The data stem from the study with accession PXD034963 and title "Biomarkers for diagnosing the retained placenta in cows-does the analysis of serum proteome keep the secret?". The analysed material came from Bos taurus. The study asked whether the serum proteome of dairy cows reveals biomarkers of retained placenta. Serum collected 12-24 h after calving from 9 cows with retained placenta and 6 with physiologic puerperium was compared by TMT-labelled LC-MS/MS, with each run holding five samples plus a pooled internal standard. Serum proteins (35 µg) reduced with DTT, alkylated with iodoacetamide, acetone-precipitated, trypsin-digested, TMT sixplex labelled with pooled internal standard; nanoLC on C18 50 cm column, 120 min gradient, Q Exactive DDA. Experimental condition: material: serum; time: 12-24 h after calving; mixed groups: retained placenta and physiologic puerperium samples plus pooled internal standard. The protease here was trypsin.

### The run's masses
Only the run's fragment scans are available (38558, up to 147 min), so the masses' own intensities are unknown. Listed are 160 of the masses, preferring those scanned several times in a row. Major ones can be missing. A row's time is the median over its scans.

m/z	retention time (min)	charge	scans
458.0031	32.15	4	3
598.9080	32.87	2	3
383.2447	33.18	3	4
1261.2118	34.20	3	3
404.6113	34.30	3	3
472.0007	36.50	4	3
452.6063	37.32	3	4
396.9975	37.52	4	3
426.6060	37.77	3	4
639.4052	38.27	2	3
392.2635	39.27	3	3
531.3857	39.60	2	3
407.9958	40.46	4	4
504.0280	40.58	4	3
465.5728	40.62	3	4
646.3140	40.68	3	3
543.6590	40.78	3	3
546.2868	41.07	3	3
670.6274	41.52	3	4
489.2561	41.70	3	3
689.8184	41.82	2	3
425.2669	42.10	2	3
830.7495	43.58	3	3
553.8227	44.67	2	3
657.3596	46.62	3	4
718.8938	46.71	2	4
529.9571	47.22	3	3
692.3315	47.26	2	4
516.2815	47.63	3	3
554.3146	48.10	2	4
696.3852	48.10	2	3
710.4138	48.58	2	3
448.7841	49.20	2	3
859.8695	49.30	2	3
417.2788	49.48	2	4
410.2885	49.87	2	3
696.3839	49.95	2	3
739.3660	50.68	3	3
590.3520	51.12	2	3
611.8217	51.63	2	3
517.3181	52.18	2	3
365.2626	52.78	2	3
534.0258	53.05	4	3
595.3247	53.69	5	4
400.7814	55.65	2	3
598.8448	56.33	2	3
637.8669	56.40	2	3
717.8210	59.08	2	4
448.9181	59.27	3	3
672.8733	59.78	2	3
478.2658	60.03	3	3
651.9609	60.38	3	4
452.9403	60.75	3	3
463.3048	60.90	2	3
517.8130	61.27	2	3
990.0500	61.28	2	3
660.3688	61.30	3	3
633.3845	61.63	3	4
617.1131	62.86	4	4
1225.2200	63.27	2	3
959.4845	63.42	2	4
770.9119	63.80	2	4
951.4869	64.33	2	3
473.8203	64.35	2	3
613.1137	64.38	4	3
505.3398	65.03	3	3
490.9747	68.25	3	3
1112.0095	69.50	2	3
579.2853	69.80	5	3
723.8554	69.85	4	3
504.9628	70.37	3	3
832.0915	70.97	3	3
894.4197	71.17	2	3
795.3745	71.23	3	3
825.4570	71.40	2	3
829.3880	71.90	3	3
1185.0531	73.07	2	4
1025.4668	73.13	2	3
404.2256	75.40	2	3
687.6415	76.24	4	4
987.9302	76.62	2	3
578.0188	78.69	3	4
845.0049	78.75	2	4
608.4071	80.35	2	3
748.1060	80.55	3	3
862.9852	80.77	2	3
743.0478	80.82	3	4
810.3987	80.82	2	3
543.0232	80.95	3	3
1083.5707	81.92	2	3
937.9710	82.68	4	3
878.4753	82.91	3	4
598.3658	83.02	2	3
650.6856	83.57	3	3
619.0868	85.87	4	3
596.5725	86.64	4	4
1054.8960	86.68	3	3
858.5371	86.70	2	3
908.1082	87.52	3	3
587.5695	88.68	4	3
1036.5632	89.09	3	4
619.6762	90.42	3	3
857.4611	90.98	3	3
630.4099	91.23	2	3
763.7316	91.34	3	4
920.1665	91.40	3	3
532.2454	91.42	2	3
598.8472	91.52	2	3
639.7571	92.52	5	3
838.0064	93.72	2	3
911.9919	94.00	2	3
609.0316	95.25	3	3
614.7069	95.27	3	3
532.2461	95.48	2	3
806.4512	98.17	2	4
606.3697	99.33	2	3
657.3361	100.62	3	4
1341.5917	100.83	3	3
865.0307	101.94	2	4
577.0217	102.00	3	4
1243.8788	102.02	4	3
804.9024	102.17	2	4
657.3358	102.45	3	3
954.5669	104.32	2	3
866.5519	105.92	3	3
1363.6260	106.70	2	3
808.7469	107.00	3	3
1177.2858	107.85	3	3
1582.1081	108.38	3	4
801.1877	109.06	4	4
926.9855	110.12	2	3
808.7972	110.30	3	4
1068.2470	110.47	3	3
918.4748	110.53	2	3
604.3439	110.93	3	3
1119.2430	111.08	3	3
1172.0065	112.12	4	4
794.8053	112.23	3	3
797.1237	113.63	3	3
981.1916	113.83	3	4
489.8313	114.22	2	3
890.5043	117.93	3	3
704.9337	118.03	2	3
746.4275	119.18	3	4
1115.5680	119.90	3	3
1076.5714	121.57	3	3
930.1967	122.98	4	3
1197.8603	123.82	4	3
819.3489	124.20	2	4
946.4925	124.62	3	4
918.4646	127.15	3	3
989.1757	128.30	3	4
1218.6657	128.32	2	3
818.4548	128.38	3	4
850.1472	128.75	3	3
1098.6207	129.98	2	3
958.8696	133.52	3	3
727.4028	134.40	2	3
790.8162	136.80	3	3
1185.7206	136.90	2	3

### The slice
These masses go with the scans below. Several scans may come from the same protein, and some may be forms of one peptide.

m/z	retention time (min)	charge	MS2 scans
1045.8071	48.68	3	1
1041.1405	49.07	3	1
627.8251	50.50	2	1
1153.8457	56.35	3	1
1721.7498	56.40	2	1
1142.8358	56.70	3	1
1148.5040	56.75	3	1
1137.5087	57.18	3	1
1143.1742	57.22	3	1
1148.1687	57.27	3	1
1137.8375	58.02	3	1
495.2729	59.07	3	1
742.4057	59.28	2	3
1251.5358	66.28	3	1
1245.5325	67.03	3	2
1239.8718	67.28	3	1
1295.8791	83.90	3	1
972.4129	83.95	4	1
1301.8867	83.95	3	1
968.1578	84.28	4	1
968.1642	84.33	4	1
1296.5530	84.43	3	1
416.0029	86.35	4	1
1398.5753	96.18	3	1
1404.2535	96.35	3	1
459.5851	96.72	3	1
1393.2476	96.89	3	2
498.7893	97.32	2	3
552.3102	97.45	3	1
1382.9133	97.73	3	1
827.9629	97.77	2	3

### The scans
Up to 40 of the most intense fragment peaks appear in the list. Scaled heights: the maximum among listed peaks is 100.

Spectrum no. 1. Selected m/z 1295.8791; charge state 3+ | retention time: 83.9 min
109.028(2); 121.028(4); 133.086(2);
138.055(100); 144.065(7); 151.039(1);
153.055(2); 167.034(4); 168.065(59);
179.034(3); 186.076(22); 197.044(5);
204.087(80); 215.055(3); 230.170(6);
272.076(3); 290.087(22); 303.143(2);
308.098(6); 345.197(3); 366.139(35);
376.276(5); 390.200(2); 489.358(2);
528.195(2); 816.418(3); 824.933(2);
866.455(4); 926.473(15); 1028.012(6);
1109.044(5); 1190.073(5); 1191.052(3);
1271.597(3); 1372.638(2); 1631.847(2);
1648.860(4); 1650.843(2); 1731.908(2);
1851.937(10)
Best hit: (+229.16)-C(+57.02)VYN(+2236.76)C(+57.02)SFIK(+229.16)
Estimated confidence: highly likely, 90%
Lower-ranked matches: nothing close
Protein: Alpha-1-acid glycoprotein (ORM1, Q3SZR3)
Peak identities: {"HexNAc fragment oxonium": 138.055, "HexNAc fragment oxonium": 144.065, "HexNAc-2H2O oxonium": 168.065, "HexNAc-H2O oxonium": 186.076, "HexNAc oxonium": 204.087, "whole tag": 230.170, "NeuGc-H2O oxonium": 290.087, "NeuGc oxonium": 308.098, "HexHexNAc oxonium": 366.139, "y1": 376.276, "b1": 390.200, "y2": 489.358, "Hex2HexNAc oxonium": 528.195, "Y0^2+": 824.933, "y5-17": 866.455, "Y1^2+": 926.473, "Y2^2+": 1028.012, "Y3^2+": 1109.044, "Y4^2+": 1190.073, "Y0": 1648.860, "Y1": 1851.937}

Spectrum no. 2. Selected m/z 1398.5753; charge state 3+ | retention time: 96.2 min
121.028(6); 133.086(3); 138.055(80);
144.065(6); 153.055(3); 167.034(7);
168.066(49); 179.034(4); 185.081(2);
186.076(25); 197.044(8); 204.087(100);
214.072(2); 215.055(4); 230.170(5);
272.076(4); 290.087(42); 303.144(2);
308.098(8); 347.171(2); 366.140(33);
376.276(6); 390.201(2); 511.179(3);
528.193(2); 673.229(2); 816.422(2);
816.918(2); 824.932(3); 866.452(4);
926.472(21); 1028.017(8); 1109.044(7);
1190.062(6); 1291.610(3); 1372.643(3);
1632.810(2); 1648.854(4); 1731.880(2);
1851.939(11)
Best hit: (+229.16)-C(+57.02)VYN(+2543.85)C(+57.02)SFIK(+229.16) isolated at M+1
Estimated confidence: highly likely, 90%
Lower-ranked matches: nothing close
Protein: Alpha-1-acid glycoprotein (ORM1, Q3SZR3)
Peak identities: {"HexNAc fragment oxonium": 138.055, "HexNAc fragment oxonium": 144.065, "HexNAc-2H2O oxonium": 168.066, "HexNAc-H2O oxonium": 186.076, "HexNAc oxonium": 204.087, "whole tag": 230.170, "NeuGc-H2O oxonium": 290.087, "NeuGc oxonium": 308.098, "HexHexNAc oxonium": 366.140, "y1": 376.276, "b1": 390.201, "Hex2HexNAc oxonium": 528.193, "Y0^2+": 824.932, "y5-17": 866.452, "Y1^2+": 926.472, "Y2^2+": 1028.017, "Y3^2+": 1109.044, "Y4^2+": 1190.062, "Y0": 1648.854, "Y1": 1851.939}

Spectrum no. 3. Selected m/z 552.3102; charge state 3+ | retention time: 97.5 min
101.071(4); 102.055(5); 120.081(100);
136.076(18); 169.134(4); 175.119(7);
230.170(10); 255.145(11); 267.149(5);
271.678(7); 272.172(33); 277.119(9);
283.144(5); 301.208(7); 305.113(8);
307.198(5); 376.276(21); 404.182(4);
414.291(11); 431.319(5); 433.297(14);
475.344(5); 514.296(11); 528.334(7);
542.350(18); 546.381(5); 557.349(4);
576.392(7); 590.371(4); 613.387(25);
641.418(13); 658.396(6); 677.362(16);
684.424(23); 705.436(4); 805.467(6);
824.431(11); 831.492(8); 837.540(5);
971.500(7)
Best hit: (+229.16)-AIQAAFFYLEPR
Estimated confidence: almost certain, 99%
Lower-ranked matches: nothing close
Protein: Alpha-1-acid glycoprotein (ORM1, Q3SZR3)
Peak identities: {"imm. Q": 101.071, "imm. E": 102.055, "imm. F": 120.081, "imm. Y": 136.076, "y1": 175.119, "whole tag": 230.170, "y2-17": 255.145, "y2": 272.172, "b1": 301.208, "b2": 414.291, "y4": 514.296, "b3": 542.350, "b4": 613.387, "y5": 677.362, "b5": 684.424, "y6": 824.431, "b6": 831.492, "y7": 971.500}
Probable co-eluting peptide: (+229.16)-QGLLPVLESLK(+229.16), 3+, precursor 552.35. Ions: y1 376.276, b3 528.334, y3 576.392, b4 641.418, y4 705.436, b6 837.540

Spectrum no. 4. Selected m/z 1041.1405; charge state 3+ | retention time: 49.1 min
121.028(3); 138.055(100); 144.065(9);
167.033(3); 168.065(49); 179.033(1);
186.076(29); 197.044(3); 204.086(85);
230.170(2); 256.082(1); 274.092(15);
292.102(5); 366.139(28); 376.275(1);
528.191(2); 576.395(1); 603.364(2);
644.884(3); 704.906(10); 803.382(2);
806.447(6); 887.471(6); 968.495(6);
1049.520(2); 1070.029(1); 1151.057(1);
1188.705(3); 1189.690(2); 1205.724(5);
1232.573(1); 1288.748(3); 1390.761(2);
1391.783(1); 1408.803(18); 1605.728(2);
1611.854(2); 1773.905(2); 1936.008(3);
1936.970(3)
Best hit: (+229.16)-QN(+1913.68)GTLSK(+229.16) isolated at M+2
Estimated confidence: highly likely, 90%
Lower-ranked matches: nothing close
Protein: Alpha-1-acid glycoprotein (ORM1, Q3SZR3)
Peak identities: {"HexNAc fragment oxonium": 138.055, "HexNAc fragment oxonium": 144.065, "HexNAc-2H2O oxonium": 168.065, "HexNAc-H2O oxonium": 186.076, "HexNAc oxonium": 204.086, "whole tag": 230.170, "NeuAc-H2O oxonium": 274.092, "NeuAc oxonium": 292.102, "HexHexNAc oxonium": 366.139, "y1": 376.275, "Hex2HexNAc oxonium": 528.191, "y3": 576.395, "Y0^2+": 603.364, "Y1^2+": 704.906, "Y2^2+": 806.447, "Y3^2+": 887.471, "Y4^2+": 968.495, "Y5^2+": 1049.520, "Y0": 1205.724, "Y1": 1408.803, "Y2": 1611.854, "Y3": 1773.905, "Y4": 1936.008}

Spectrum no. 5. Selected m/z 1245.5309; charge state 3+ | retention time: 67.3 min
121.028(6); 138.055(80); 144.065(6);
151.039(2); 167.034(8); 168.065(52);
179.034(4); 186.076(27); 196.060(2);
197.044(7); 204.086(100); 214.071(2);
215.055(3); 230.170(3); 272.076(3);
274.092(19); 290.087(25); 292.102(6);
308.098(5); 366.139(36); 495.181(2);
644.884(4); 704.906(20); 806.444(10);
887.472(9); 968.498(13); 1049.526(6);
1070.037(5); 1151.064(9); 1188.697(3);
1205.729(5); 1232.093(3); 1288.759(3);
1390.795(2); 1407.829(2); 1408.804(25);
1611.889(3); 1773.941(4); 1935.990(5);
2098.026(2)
Best hit: no confident match

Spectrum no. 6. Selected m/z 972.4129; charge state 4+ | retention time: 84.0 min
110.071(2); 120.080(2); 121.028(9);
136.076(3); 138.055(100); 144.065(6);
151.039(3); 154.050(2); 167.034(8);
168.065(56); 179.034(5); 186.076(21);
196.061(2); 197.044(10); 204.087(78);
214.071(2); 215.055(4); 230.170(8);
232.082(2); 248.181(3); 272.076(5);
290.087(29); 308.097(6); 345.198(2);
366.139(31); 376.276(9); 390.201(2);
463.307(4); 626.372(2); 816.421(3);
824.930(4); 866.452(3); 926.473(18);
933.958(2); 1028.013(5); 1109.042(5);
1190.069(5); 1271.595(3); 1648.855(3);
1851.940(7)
Best hit: (+229.16)-C(+57.02)VYN(+2236.76)C(+57.02)SFIK(+229.16) isolated at M+1
Estimated confidence: highly likely, 90%
Lower-ranked matches: nothing close
Protein: Alpha-1-acid glycoprotein (ORM1, Q3SZR3)
Peak identities: {"imm. F": 120.080, "imm. Y": 136.076, "HexNAc fragment oxonium": 138.055, "HexNAc fragment oxonium": 144.065, "HexNAc-2H2O oxonium": 168.065, "HexNAc-H2O oxonium": 186.076, "HexNAc oxonium": 204.087, "whole tag": 230.170, "NeuGc-H2O oxonium": 290.087, "NeuGc oxonium": 308.097, "HexHexNAc oxonium": 366.139, "y1": 376.276, "b1": 390.201, "Y0^2+": 824.930, "y5-17": 866.452, "Y1^2+": 926.473, "Y2^2+": 1028.013, "Y3^2+": 1109.042, "Y4^2+": 1190.069, "Y0": 1648.855, "Y1": 1851.940}

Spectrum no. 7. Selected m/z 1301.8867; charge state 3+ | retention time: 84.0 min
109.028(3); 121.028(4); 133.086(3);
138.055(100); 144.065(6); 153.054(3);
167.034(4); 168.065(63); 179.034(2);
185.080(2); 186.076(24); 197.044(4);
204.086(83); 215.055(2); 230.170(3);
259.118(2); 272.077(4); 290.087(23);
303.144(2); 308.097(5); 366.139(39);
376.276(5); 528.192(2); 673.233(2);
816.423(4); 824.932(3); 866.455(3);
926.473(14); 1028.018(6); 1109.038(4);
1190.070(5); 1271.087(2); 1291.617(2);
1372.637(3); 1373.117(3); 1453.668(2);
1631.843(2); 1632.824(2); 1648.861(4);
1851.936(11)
Best hit: no reliable match

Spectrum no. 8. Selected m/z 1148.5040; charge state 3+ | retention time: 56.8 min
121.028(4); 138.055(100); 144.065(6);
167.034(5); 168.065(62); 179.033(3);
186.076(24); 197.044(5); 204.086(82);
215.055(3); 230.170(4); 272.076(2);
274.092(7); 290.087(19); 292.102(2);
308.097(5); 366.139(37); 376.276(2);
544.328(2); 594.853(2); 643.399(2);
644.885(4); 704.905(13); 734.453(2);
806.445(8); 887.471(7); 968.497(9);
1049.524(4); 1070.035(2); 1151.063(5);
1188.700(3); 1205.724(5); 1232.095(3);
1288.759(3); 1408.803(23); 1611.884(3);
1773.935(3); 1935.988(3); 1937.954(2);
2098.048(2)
Best hit: (+229.16)-QNGTLSK(+229.16) carrying about 2238 Da of N-glycan of unsettled composition
Estimated confidence: highly likely, 90%
Lower-ranked matches: nothing close
Protein: Alpha-1-acid glycoprotein (ORM1, Q3SZR3)
Peak identities: {"HexNAc fragment oxonium": 138.055, "HexNAc fragment oxonium": 144.065, "HexNAc-2H2O oxonium": 168.065, "HexNAc-H2O oxonium": 186.076, "HexNAc oxonium": 204.086, "whole tag": 230.170, "NeuAc-H2O oxonium": 274.092, "NeuAc oxonium": 292.102, "HexHexNAc oxonium": 366.139, "y1": 376.276, "Y1^2+": 704.905, "y5": 734.453, "Y2^2+": 806.445, "Y3^2+": 887.471, "Y4^2+": 968.497, "Y5^2+": 1049.524, "Y0": 1205.724, "Y1": 1408.803, "Y2": 1611.884, "Y3": 1773.935, "Y4": 1935.988, "Y5": 2098.048}

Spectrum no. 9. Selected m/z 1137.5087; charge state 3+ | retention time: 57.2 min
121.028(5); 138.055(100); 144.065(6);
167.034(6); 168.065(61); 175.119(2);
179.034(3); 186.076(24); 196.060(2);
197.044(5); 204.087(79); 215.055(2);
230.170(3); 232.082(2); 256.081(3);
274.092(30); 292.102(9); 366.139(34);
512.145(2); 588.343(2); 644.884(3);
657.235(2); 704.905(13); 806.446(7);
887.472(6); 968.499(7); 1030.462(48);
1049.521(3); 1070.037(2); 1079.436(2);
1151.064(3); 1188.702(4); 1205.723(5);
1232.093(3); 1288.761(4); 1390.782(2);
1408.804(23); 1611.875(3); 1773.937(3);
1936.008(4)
Best hit: unidentified

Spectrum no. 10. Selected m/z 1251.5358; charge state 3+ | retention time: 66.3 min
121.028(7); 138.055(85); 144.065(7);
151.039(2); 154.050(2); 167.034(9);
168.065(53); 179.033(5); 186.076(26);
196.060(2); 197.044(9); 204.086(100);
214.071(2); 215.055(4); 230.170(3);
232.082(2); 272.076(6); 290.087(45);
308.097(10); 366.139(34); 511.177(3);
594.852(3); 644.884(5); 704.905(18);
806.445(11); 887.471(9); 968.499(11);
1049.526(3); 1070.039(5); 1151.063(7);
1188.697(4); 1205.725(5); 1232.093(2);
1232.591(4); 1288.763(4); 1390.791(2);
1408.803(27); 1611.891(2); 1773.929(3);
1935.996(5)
Best hit: unidentified

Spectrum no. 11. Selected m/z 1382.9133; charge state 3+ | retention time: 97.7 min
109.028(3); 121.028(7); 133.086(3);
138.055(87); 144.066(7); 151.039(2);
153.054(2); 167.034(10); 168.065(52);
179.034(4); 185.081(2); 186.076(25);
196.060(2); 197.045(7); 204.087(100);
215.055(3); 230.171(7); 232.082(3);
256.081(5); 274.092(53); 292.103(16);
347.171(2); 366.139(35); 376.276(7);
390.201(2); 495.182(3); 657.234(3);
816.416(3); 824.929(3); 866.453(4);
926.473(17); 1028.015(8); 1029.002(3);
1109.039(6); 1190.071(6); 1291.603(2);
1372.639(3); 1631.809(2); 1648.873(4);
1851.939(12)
Best hit: (+229.16)-C(+57.02)VYN(+2495.87)C(+57.02)SFIK(+229.16) isolated at M+2
Estimated confidence: highly likely, 90%
Lower-ranked matches: nothing close
Protein: Alpha-1-acid glycoprotein (ORM1, Q3SZR3)
Peak identities: {"HexNAc fragment oxonium": 138.055, "HexNAc fragment oxonium": 144.066, "HexNAc-2H2O oxonium": 168.065, "HexNAc-H2O oxonium": 186.076, "HexNAc oxonium": 204.087, "whole tag": 230.171, "NeuAc-H2O oxonium": 274.092, "NeuAc oxonium": 292.103, "HexHexNAc oxonium": 366.139, "y1": 376.276, "b1": 390.201, "HexHexNAcNeuAc oxonium": 657.234, "Y0^2+": 824.929, "y5-17": 866.453, "Y1^2+": 926.473, "Y2^2+": 1028.015, "Y3^2+": 1109.039, "Y4^2+": 1190.071, "Y0": 1648.873, "Y1": 1851.939}

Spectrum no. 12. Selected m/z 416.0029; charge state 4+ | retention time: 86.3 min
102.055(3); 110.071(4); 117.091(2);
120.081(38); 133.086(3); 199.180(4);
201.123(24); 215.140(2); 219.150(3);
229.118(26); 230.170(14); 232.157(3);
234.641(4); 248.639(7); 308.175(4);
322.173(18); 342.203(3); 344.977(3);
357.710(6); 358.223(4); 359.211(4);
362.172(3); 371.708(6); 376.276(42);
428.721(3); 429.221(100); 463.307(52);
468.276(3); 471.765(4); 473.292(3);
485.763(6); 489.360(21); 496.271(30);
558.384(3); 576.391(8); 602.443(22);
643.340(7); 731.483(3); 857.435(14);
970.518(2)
Best hit: (+229.16)-EHFVDLLLSK(+229.16) isolated at M+2
Estimated confidence: almost certain, 99%
Lower-ranked matches: nothing close
Protein: Alpha-1-acid glycoprotein (ORM1, Q3SZR3)
Peak identities: {"imm. E": 102.055, "imm. H": 110.071, "imm. F": 120.081, "int(LS)": 201.123, "int(DL)": 229.118, "whole tag": 230.170, "y2^2+": 232.157, "b2^2+": 248.639, "b3^2+": 322.173, "int(DLL)": 342.203, "b1": 359.211, "int(FVD)": 362.172, "b4^2+": 371.708, "y1": 376.276, "b5^2+": 429.221, "y2": 463.307, "a2": 468.276, "b6^2+": 485.763, "b2": 496.271, "y3-18": 558.384, "y3": 576.391, "b3": 643.340, "b5": 857.435, "b6": 970.518}

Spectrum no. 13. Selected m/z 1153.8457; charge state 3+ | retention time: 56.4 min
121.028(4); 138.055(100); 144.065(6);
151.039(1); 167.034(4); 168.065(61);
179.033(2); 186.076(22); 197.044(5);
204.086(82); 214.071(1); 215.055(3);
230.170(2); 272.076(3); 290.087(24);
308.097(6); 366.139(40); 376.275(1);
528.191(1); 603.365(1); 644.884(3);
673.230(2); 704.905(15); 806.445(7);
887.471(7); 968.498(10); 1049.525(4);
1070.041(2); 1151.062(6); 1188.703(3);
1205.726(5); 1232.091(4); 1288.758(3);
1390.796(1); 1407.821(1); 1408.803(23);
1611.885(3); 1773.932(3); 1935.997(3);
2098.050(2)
Best hit: no reliable match

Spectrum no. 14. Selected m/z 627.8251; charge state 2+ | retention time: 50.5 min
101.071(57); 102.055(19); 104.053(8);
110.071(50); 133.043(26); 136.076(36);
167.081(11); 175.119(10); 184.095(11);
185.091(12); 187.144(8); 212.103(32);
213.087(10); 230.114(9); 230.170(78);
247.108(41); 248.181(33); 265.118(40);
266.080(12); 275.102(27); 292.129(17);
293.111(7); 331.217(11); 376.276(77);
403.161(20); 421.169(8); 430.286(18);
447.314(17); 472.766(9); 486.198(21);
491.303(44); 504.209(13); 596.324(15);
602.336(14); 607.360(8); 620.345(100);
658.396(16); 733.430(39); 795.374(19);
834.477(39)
Best hit: EYQTIEDK(+229.16)
Estimated confidence: almost certain, 99%
Lower-ranked matches: nothing close
Protein: Alpha-1-acid glycoprotein (ORM1, Q3SZR3)
Peak identities: {"imm. Q": 101.071, "a1": 102.055, "imm. Y": 136.076, "int(QT-18)": 212.103, "int(QT)": 230.114, "whole tag": 230.170, "a2": 265.118, "b2-18": 275.102, "int(YQ)": 292.129, "b2": 293.111, "y1": 376.276, "b3-18": 403.161, "b3": 421.169, "y6-18^2+": 472.766, "y2": 491.303, "b4-18": 504.209, "y3-18": 602.336, "y3": 620.345, "y4": 733.430, "y5": 834.477}

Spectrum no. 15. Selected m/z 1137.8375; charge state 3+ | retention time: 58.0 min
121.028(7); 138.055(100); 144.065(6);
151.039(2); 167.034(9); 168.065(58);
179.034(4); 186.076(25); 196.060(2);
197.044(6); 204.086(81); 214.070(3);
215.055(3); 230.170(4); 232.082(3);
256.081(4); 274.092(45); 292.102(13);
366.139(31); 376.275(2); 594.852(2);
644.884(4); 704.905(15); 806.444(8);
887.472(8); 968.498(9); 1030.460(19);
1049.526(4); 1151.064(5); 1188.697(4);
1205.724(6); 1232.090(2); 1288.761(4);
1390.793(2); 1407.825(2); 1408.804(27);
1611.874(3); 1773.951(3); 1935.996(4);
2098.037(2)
Best hit: unknown

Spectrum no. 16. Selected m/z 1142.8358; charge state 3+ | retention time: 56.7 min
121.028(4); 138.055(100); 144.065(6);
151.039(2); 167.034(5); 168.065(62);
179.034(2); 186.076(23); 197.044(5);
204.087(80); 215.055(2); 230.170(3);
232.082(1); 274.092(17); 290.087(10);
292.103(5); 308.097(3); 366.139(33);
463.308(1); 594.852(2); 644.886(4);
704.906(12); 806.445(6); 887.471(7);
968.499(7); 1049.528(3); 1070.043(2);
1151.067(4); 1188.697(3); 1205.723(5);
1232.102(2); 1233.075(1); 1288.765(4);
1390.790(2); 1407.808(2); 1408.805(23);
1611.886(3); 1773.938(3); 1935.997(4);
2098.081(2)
Best hit: no reliable match

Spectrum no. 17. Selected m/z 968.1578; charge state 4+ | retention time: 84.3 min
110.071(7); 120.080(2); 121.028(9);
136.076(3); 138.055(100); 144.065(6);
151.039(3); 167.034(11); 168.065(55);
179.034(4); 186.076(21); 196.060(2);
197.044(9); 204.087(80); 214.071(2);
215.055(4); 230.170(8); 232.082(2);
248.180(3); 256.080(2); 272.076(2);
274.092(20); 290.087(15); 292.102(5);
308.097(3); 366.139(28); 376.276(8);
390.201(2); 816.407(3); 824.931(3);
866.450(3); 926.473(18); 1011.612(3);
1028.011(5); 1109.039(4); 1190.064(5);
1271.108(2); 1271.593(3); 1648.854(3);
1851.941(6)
Best hit: (+229.16)-C(+57.02)VYN(+2220.77)C(+57.02)SFIK(+229.16)
Estimated confidence: highly likely, 90%
Lower-ranked matches: nothing close
Protein: Alpha-1-acid glycoprotein (ORM1, Q3SZR3)
Peak identities: {"imm. F": 120.080, "imm. Y": 136.076, "HexNAc fragment oxonium": 138.055, "HexNAc fragment oxonium": 144.065, "HexNAc-2H2O oxonium": 168.065, "HexNAc-H2O oxonium": 186.076, "HexNAc oxonium": 204.087, "whole tag": 230.170, "NeuAc-H2O oxonium": 274.092, "NeuGc-H2O oxonium": 290.087, "NeuAc oxonium": 292.102, "NeuGc oxonium": 308.097, "HexHexNAc oxonium": 366.139, "y1": 376.276, "b1": 390.201, "Y0^2+": 824.931, "y5-17": 866.450, "Y1^2+": 926.473, "Y2^2+": 1028.011, "Y3^2+": 1109.039, "Y4^2+": 1190.064, "Y5^2+": 1271.108, "Y0": 1648.854, "Y1": 1851.941}

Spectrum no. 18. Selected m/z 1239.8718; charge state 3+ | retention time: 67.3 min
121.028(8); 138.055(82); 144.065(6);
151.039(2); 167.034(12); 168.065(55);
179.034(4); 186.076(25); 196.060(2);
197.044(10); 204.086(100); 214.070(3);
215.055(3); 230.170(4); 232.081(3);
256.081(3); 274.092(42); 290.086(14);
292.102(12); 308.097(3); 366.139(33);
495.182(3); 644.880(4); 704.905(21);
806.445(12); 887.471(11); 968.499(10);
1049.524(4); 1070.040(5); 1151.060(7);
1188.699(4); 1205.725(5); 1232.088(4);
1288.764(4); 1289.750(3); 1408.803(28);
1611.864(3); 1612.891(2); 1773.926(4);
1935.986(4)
Best hit: none found

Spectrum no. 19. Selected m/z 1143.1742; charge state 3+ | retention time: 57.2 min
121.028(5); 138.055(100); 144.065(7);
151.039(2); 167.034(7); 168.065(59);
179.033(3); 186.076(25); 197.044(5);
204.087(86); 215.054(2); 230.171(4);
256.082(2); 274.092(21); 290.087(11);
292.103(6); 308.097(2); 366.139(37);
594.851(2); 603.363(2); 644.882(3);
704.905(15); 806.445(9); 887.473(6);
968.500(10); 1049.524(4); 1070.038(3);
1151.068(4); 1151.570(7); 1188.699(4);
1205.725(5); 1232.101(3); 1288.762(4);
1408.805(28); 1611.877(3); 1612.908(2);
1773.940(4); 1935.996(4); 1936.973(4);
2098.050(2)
Best hit: none found

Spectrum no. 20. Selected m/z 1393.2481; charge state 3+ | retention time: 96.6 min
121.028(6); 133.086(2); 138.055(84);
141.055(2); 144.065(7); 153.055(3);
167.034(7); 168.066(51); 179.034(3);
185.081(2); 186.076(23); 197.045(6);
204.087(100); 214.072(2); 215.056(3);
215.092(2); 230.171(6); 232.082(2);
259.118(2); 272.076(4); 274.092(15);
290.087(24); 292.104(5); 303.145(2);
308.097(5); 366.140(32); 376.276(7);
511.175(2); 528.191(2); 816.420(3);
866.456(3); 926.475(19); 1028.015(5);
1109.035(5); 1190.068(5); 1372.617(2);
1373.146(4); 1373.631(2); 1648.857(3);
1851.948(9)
Best hit: no confident match

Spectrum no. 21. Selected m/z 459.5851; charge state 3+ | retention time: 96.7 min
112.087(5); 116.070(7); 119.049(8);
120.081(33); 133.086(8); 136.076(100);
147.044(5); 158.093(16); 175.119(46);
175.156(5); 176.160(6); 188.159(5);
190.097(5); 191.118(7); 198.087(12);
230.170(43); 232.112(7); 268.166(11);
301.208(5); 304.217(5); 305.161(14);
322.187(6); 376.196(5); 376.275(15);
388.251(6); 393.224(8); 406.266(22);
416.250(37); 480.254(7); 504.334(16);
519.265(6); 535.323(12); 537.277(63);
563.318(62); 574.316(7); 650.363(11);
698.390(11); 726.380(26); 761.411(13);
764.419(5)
Best hit: (+229.16)-WFYIGSAFR isolated at M+1
Estimated confidence: almost certain, 99%
Lower-ranked matches: nothing close
Protein: Alpha-1-acid glycoprotein (ORM1, Q3SZR3)
Peak identities: {"imm. R-17": 112.087, "imm. F": 120.081, "imm. Y": 136.076, "y1-17": 158.093, "y1": 175.119, "whole tag": 230.170, "y2-17": 305.161, "y2": 322.187, "y3-17": 376.196, "a1": 388.251, "y3": 393.224, "b1": 416.250, "y4": 480.254, "y5-18": 519.265, "a2": 535.323, "y5": 537.277, "b2": 563.318, "y6": 650.363, "a3": 698.390, "b3": 726.380}

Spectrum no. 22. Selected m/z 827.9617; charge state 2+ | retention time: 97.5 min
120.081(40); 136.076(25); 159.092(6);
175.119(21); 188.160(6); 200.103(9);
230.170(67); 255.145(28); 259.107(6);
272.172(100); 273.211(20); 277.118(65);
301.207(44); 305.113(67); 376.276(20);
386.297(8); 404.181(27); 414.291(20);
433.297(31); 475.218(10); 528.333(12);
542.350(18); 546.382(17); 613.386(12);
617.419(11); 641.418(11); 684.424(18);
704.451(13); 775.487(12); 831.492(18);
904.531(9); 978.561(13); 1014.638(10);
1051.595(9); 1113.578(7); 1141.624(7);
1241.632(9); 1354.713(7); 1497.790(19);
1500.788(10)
Same neutral mass as scan 3, in a different charge state and at about the same time. Recurring here: scan 3's b1, b2, b3, b4, b5, b6, y1 and y2.
Best hit: (+229.16)-AIQAAFFYLEPR
Estimated confidence: almost certain, 99%
Lower-ranked matches: nothing close
Protein: Alpha-1-acid glycoprotein (ORM1, Q3SZR3)
Peak identities: {"imm. F": 120.081, "imm. Y": 136.076, "y1": 175.119, "int(QA)": 200.103, "whole tag": 230.170, "y2-17": 255.145, "y2": 272.172, "a1": 273.211, "b1": 301.207, "a2": 386.297, "b2": 414.291, "b3": 542.350, "b4": 613.386, "b5": 684.424, "b6": 831.492, "b7": 978.561, "y9": 1113.578, "b8": 1141.624, "y10": 1241.632, "y11": 1354.713}

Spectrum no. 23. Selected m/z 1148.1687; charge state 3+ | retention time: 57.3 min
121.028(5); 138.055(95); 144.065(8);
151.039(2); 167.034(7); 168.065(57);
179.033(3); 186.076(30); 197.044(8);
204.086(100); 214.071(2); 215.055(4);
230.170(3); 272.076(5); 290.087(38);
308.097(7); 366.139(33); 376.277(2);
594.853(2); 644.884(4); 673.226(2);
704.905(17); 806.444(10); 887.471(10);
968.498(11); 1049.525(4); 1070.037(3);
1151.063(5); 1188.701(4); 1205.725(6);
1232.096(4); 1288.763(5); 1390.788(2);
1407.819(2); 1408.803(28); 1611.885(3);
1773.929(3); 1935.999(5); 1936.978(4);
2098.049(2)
Best hit: none found

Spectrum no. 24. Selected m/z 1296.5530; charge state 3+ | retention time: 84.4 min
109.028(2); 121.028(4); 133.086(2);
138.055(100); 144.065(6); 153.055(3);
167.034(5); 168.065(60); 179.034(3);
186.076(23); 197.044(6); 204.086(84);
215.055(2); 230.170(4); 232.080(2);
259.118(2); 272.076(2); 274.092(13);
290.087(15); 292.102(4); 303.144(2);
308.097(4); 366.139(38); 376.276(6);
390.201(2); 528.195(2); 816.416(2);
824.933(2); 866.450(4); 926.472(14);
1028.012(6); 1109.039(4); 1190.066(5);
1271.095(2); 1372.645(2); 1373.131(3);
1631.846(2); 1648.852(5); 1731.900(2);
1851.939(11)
Best hit: (+229.16)-C(+57.02)VYNC(+57.02)SFIK(+229.16) with an N-glycan of about 2239 Da, composition not settled
Estimated confidence: highly likely, 90%
Lower-ranked matches: nothing close
Protein: Alpha-1-acid glycoprotein (ORM1, Q3SZR3)
Peak identities: {"HexNAc fragment oxonium": 138.055, "HexNAc fragment oxonium": 144.065, "HexNAc-2H2O oxonium": 168.065, "HexNAc-H2O oxonium": 186.076, "HexNAc oxonium": 204.086, "whole tag": 230.170, "HexHexNAc oxonium": 366.139, "y1": 376.276, "b1": 390.201, "Hex2HexNAc oxonium": 528.195, "Y0^2+": 824.933, "y5-17": 866.450, "Y1^2+": 926.472, "Y2^2+": 1028.012, "Y3^2+": 1109.039, "Y4^2+": 1190.066, "Y5^2+": 1271.095, "Y0": 1648.852, "Y1": 1851.939}

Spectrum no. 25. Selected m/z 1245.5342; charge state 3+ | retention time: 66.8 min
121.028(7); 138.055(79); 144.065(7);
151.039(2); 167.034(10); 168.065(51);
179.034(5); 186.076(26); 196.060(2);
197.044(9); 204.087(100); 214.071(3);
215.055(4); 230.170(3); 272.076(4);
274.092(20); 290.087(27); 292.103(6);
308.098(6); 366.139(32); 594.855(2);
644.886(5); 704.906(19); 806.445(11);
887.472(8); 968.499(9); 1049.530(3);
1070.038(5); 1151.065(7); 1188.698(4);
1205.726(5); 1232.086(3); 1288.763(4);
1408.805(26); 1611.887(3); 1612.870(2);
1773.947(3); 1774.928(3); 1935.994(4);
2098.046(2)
Best hit: no peptide assigned

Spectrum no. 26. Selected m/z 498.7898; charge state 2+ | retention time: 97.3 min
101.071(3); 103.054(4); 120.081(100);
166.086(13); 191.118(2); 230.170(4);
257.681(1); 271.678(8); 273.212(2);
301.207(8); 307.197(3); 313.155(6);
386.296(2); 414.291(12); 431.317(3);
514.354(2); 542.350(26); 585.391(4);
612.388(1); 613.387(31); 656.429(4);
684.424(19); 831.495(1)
Relative to scan 3, the neutral mass is about 658.34 Da lighter. Shared peaks include scan 3's b1, b2, b3, b4, b5 and b6. Shifted by that mass: scan 3's y6 to 166.086 (y1 here), y7 to 313.155 (y2 here).
Best hit: (+229.16)-AIQAAFF
Estimated confidence: almost certain, 99%
Lower-ranked matches: nothing close
Protein: Alpha-1-acid glycoprotein (ORM1, Q3SZR3)
Peak identities: {"imm. Q": 101.071, "imm. F": 120.081, "y1": 166.086, "whole tag": 230.170, "a1": 273.212, "b1": 301.207, "y2": 313.155, "a2": 386.296, "b2": 414.291, "a3": 514.354, "b3": 542.350, "a4": 585.391, "b4": 613.387, "a5": 656.429, "b5": 684.424, "b6": 831.495}

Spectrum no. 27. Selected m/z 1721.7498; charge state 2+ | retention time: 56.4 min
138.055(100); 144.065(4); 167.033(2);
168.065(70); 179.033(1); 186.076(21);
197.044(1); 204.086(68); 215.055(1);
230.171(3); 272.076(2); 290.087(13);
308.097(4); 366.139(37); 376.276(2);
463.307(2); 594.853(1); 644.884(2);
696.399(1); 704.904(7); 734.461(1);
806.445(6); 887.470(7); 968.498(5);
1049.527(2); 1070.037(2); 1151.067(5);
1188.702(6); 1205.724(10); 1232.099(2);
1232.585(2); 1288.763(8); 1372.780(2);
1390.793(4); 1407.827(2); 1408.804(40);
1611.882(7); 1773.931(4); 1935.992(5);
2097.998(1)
Best hit: (+229.16)-QN(+2236.76)GTLSK(+229.16)
Estimated confidence: highly likely, 90%
Lower-ranked matches: nothing close
Protein: Alpha-1-acid glycoprotein (ORM1, Q3SZR3)
Peak identities: {"HexNAc fragment oxonium": 138.055, "HexNAc fragment oxonium": 144.065, "HexNAc-2H2O oxonium": 168.065, "HexNAc-H2O oxonium": 186.076, "HexNAc oxonium": 204.086, "whole tag": 230.171, "NeuGc-H2O oxonium": 290.087, "NeuGc oxonium": 308.097, "HexHexNAc oxonium": 366.139, "y1": 376.276, "y2": 463.307, "Y1^2+": 704.904, "y5": 734.461, "Y2^2+": 806.445, "Y3^2+": 887.470, "Y4^2+": 968.498, "Y5^2+": 1049.527, "Y0": 1205.724, "Y1": 1408.804, "Y2": 1611.882, "Y3": 1773.931, "Y4": 1935.992}

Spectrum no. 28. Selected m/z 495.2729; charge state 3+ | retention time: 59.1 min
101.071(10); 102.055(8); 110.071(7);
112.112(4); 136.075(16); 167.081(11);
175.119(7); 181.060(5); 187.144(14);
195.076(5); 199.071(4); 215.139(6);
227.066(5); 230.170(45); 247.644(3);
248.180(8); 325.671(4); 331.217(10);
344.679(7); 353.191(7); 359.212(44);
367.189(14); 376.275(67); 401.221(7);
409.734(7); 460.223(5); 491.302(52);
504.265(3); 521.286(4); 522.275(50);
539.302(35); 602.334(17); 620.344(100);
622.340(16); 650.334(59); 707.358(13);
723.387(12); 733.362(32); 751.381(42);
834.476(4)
Compared with scan 14, the neutral mass is about 229.16 Da heavier. Shared peaks include scan 14's y1, y2, y3 and y5. Shifted by that mass: scan 14's b2 to 522.275, b3 to 650.334.
Best hit: (+229.16)-EYQTIEDK(+229.16)
Estimated confidence: almost certain, 99%
Lower-ranked matches: nothing close
Protein: Alpha-1-acid glycoprotein (ORM1, Q3SZR3)
Peak identities: {"imm. Q": 101.071, "imm. E": 102.055, "imm. Y": 136.075, "int(TI-28)": 187.144, "int(TI)": 215.139, "whole tag": 230.170, "a1": 331.217, "b1": 359.212, "y1": 376.275, "y2": 491.302, "b2-18": 504.265, "b2": 522.275, "y3-18": 602.334, "y3": 620.344, "a3": 622.340, "b3": 650.334, "a4": 723.387, "b4": 751.381, "y5": 834.476}

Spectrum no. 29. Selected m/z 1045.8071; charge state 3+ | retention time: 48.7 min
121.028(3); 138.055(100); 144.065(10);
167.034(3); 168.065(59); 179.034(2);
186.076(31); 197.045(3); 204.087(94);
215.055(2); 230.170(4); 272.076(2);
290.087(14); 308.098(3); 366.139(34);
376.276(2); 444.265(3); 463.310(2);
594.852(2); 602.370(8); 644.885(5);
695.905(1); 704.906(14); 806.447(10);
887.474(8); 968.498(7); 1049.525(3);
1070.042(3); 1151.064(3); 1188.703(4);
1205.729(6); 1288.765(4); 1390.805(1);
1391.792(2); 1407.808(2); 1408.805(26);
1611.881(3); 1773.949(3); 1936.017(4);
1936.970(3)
Best hit: (+229.16)-QN(+1929.67)GTLSK(+229.16)
Estimated confidence: highly likely, 90%
Lower-ranked matches: nothing close
Protein: Alpha-1-acid glycoprotein (ORM1, Q3SZR3)
Peak identities: {"HexNAc fragment oxonium": 138.055, "HexNAc fragment oxonium": 144.065, "HexNAc-2H2O oxonium": 168.065, "HexNAc-H2O oxonium": 186.076, "HexNAc oxonium": 204.087, "whole tag": 230.170, "NeuGc-H2O oxonium": 290.087, "NeuGc oxonium": 308.098, "HexHexNAc oxonium": 366.139, "y1": 376.276, "y2": 463.310, "Y1^2+": 704.906, "Y2^2+": 806.447, "Y3^2+": 887.474, "Y4^2+": 968.498, "Y5^2+": 1049.525, "Y0": 1205.729, "Y1": 1408.805, "Y2": 1611.881, "Y3": 1773.949, "Y4": 1936.017}

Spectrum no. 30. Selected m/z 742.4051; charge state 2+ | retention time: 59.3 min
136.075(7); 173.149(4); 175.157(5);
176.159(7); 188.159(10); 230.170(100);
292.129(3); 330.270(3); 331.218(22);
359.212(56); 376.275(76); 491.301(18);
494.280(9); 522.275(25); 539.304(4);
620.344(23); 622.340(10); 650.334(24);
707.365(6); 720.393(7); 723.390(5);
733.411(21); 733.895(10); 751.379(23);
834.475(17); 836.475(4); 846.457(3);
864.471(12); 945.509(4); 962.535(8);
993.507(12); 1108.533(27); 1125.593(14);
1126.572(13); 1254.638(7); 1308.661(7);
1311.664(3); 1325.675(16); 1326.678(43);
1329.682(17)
The same neutral mass as scan 28, at another charge and at about the same time. The peaks in common include that scan's b1, b2, b3, b4, y1, y2, y3 and y5.
Best hit: (+229.16)-EYQTIEDK(+229.16)
Estimated confidence: almost certain, 99%
Lower-ranked matches: nothing close
Protein: Alpha-1-acid glycoprotein (ORM1, Q3SZR3)
Peak identities: {"imm. Y": 136.075, "whole tag": 230.170, "int(YQ)": 292.129, "a1": 331.218, "b1": 359.212, "y1": 376.275, "y2": 491.301, "a2": 494.280, "b2": 522.275, "y3": 620.344, "a3": 622.340, "b3": 650.334, "a4": 723.390, "precursor-17^2+": 733.895, "b4": 751.379, "y5": 834.475, "a5": 836.475, "b5-18": 846.457, "b5": 864.471, "y6-17": 945.509, "y6": 962.535, "b6": 993.507, "b7": 1108.533, "y7": 1125.593}

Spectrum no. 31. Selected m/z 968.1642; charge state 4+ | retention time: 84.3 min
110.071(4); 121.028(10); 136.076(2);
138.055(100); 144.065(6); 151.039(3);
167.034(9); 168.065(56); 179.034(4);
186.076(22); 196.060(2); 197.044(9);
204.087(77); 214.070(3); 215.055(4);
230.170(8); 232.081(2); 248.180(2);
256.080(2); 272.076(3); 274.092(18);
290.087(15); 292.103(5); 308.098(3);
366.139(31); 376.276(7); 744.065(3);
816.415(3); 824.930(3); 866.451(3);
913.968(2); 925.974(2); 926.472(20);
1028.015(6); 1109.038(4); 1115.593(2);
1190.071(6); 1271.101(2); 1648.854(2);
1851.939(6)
Best hit: none found

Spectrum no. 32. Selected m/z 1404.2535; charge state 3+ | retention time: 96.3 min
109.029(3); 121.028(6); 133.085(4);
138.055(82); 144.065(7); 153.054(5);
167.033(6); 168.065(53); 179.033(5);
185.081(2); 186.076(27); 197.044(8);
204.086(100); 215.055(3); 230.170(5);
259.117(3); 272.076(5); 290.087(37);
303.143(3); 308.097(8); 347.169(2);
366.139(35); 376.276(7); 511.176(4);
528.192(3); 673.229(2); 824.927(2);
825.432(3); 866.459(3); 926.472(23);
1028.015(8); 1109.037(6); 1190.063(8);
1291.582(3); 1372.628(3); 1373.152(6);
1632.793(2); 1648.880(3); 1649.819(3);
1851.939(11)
Best hit: none found

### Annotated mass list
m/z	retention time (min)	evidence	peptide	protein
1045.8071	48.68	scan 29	(+229.16)-QN(+1929.67)GTLSK(+229.16)	ORM1
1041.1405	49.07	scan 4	(+229.16)-QN(+1913.68)GTLSK(+229.16) isolated at M+2	ORM1
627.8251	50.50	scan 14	EYQTIEDK(+229.16)	ORM1
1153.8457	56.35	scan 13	unassigned	-
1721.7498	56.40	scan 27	(+229.16)-QN(+2236.76)GTLSK(+229.16)	ORM1
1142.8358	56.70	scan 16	unassigned	-
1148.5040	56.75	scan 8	(+229.16)-QNGTLSK(+229.16) carrying about 2238 Da of N-glycan of unsettled composition	ORM1
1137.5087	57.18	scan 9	unassigned	-
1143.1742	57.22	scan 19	unassigned	-
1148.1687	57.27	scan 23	unassigned	-
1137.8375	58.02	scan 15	unassigned	-
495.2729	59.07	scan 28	(+229.16)-EYQTIEDK(+229.16)	ORM1
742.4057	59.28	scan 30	(+229.16)-EYQTIEDK(+229.16)	ORM1
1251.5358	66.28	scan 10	unassigned	-
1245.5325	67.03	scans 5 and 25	unassigned	-
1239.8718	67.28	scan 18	unassigned	-
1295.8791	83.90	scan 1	(+229.16)-C(+57.02)VYN(+2236.76)C(+57.02)SFIK(+229.16)	ORM1
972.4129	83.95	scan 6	(+229.16)-C(+57.02)VYN(+2236.76)C(+57.02)SFIK(+229.16) isolated at M+1	ORM1
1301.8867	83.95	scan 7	unassigned	-
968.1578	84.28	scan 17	(+229.16)-C(+57.02)VYN(+2220.77)C(+57.02)SFIK(+229.16)	ORM1
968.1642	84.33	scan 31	unassigned	-
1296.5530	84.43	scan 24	(+229.16)-C(+57.02)VYNC(+57.02)SFIK(+229.16), glycosylated (about 2239 Da of glycan, composition uncertain)	ORM1
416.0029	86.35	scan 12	(+229.16)-EHFVDLLLSK(+229.16) isolated at M+2	ORM1
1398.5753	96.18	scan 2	(+229.16)-C(+57.02)VYN(+2543.85)C(+57.02)SFIK(+229.16) isolated at M+1	ORM1
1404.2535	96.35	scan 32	unassigned	-
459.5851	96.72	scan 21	(+229.16)-WFYIGSAFR isolated at M+1	ORM1
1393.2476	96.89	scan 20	unassigned	-
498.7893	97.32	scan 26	(+229.16)-AIQAAFF	ORM1
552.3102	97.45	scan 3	(+229.16)-AIQAAFFYLEPR	ORM1
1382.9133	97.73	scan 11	(+229.16)-C(+57.02)VYN(+2495.87)C(+57.02)SFIK(+229.16) isolated at M+2	ORM1
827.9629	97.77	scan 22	(+229.16)-AIQAAFFYLEPR	ORM1

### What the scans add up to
- Scans 1, 2, 3, 4, 6, 8, 11, 12, 14, 17, 21, 22, 24, 26, 27, 28, 29 and 30: 7 peptides of Alpha-1-acid glycoprotein (ORM1, Q3SZR3). These scans cover residues 44-52, 62-73, 83-99, 103-109 and 115-124 of its 202 residues.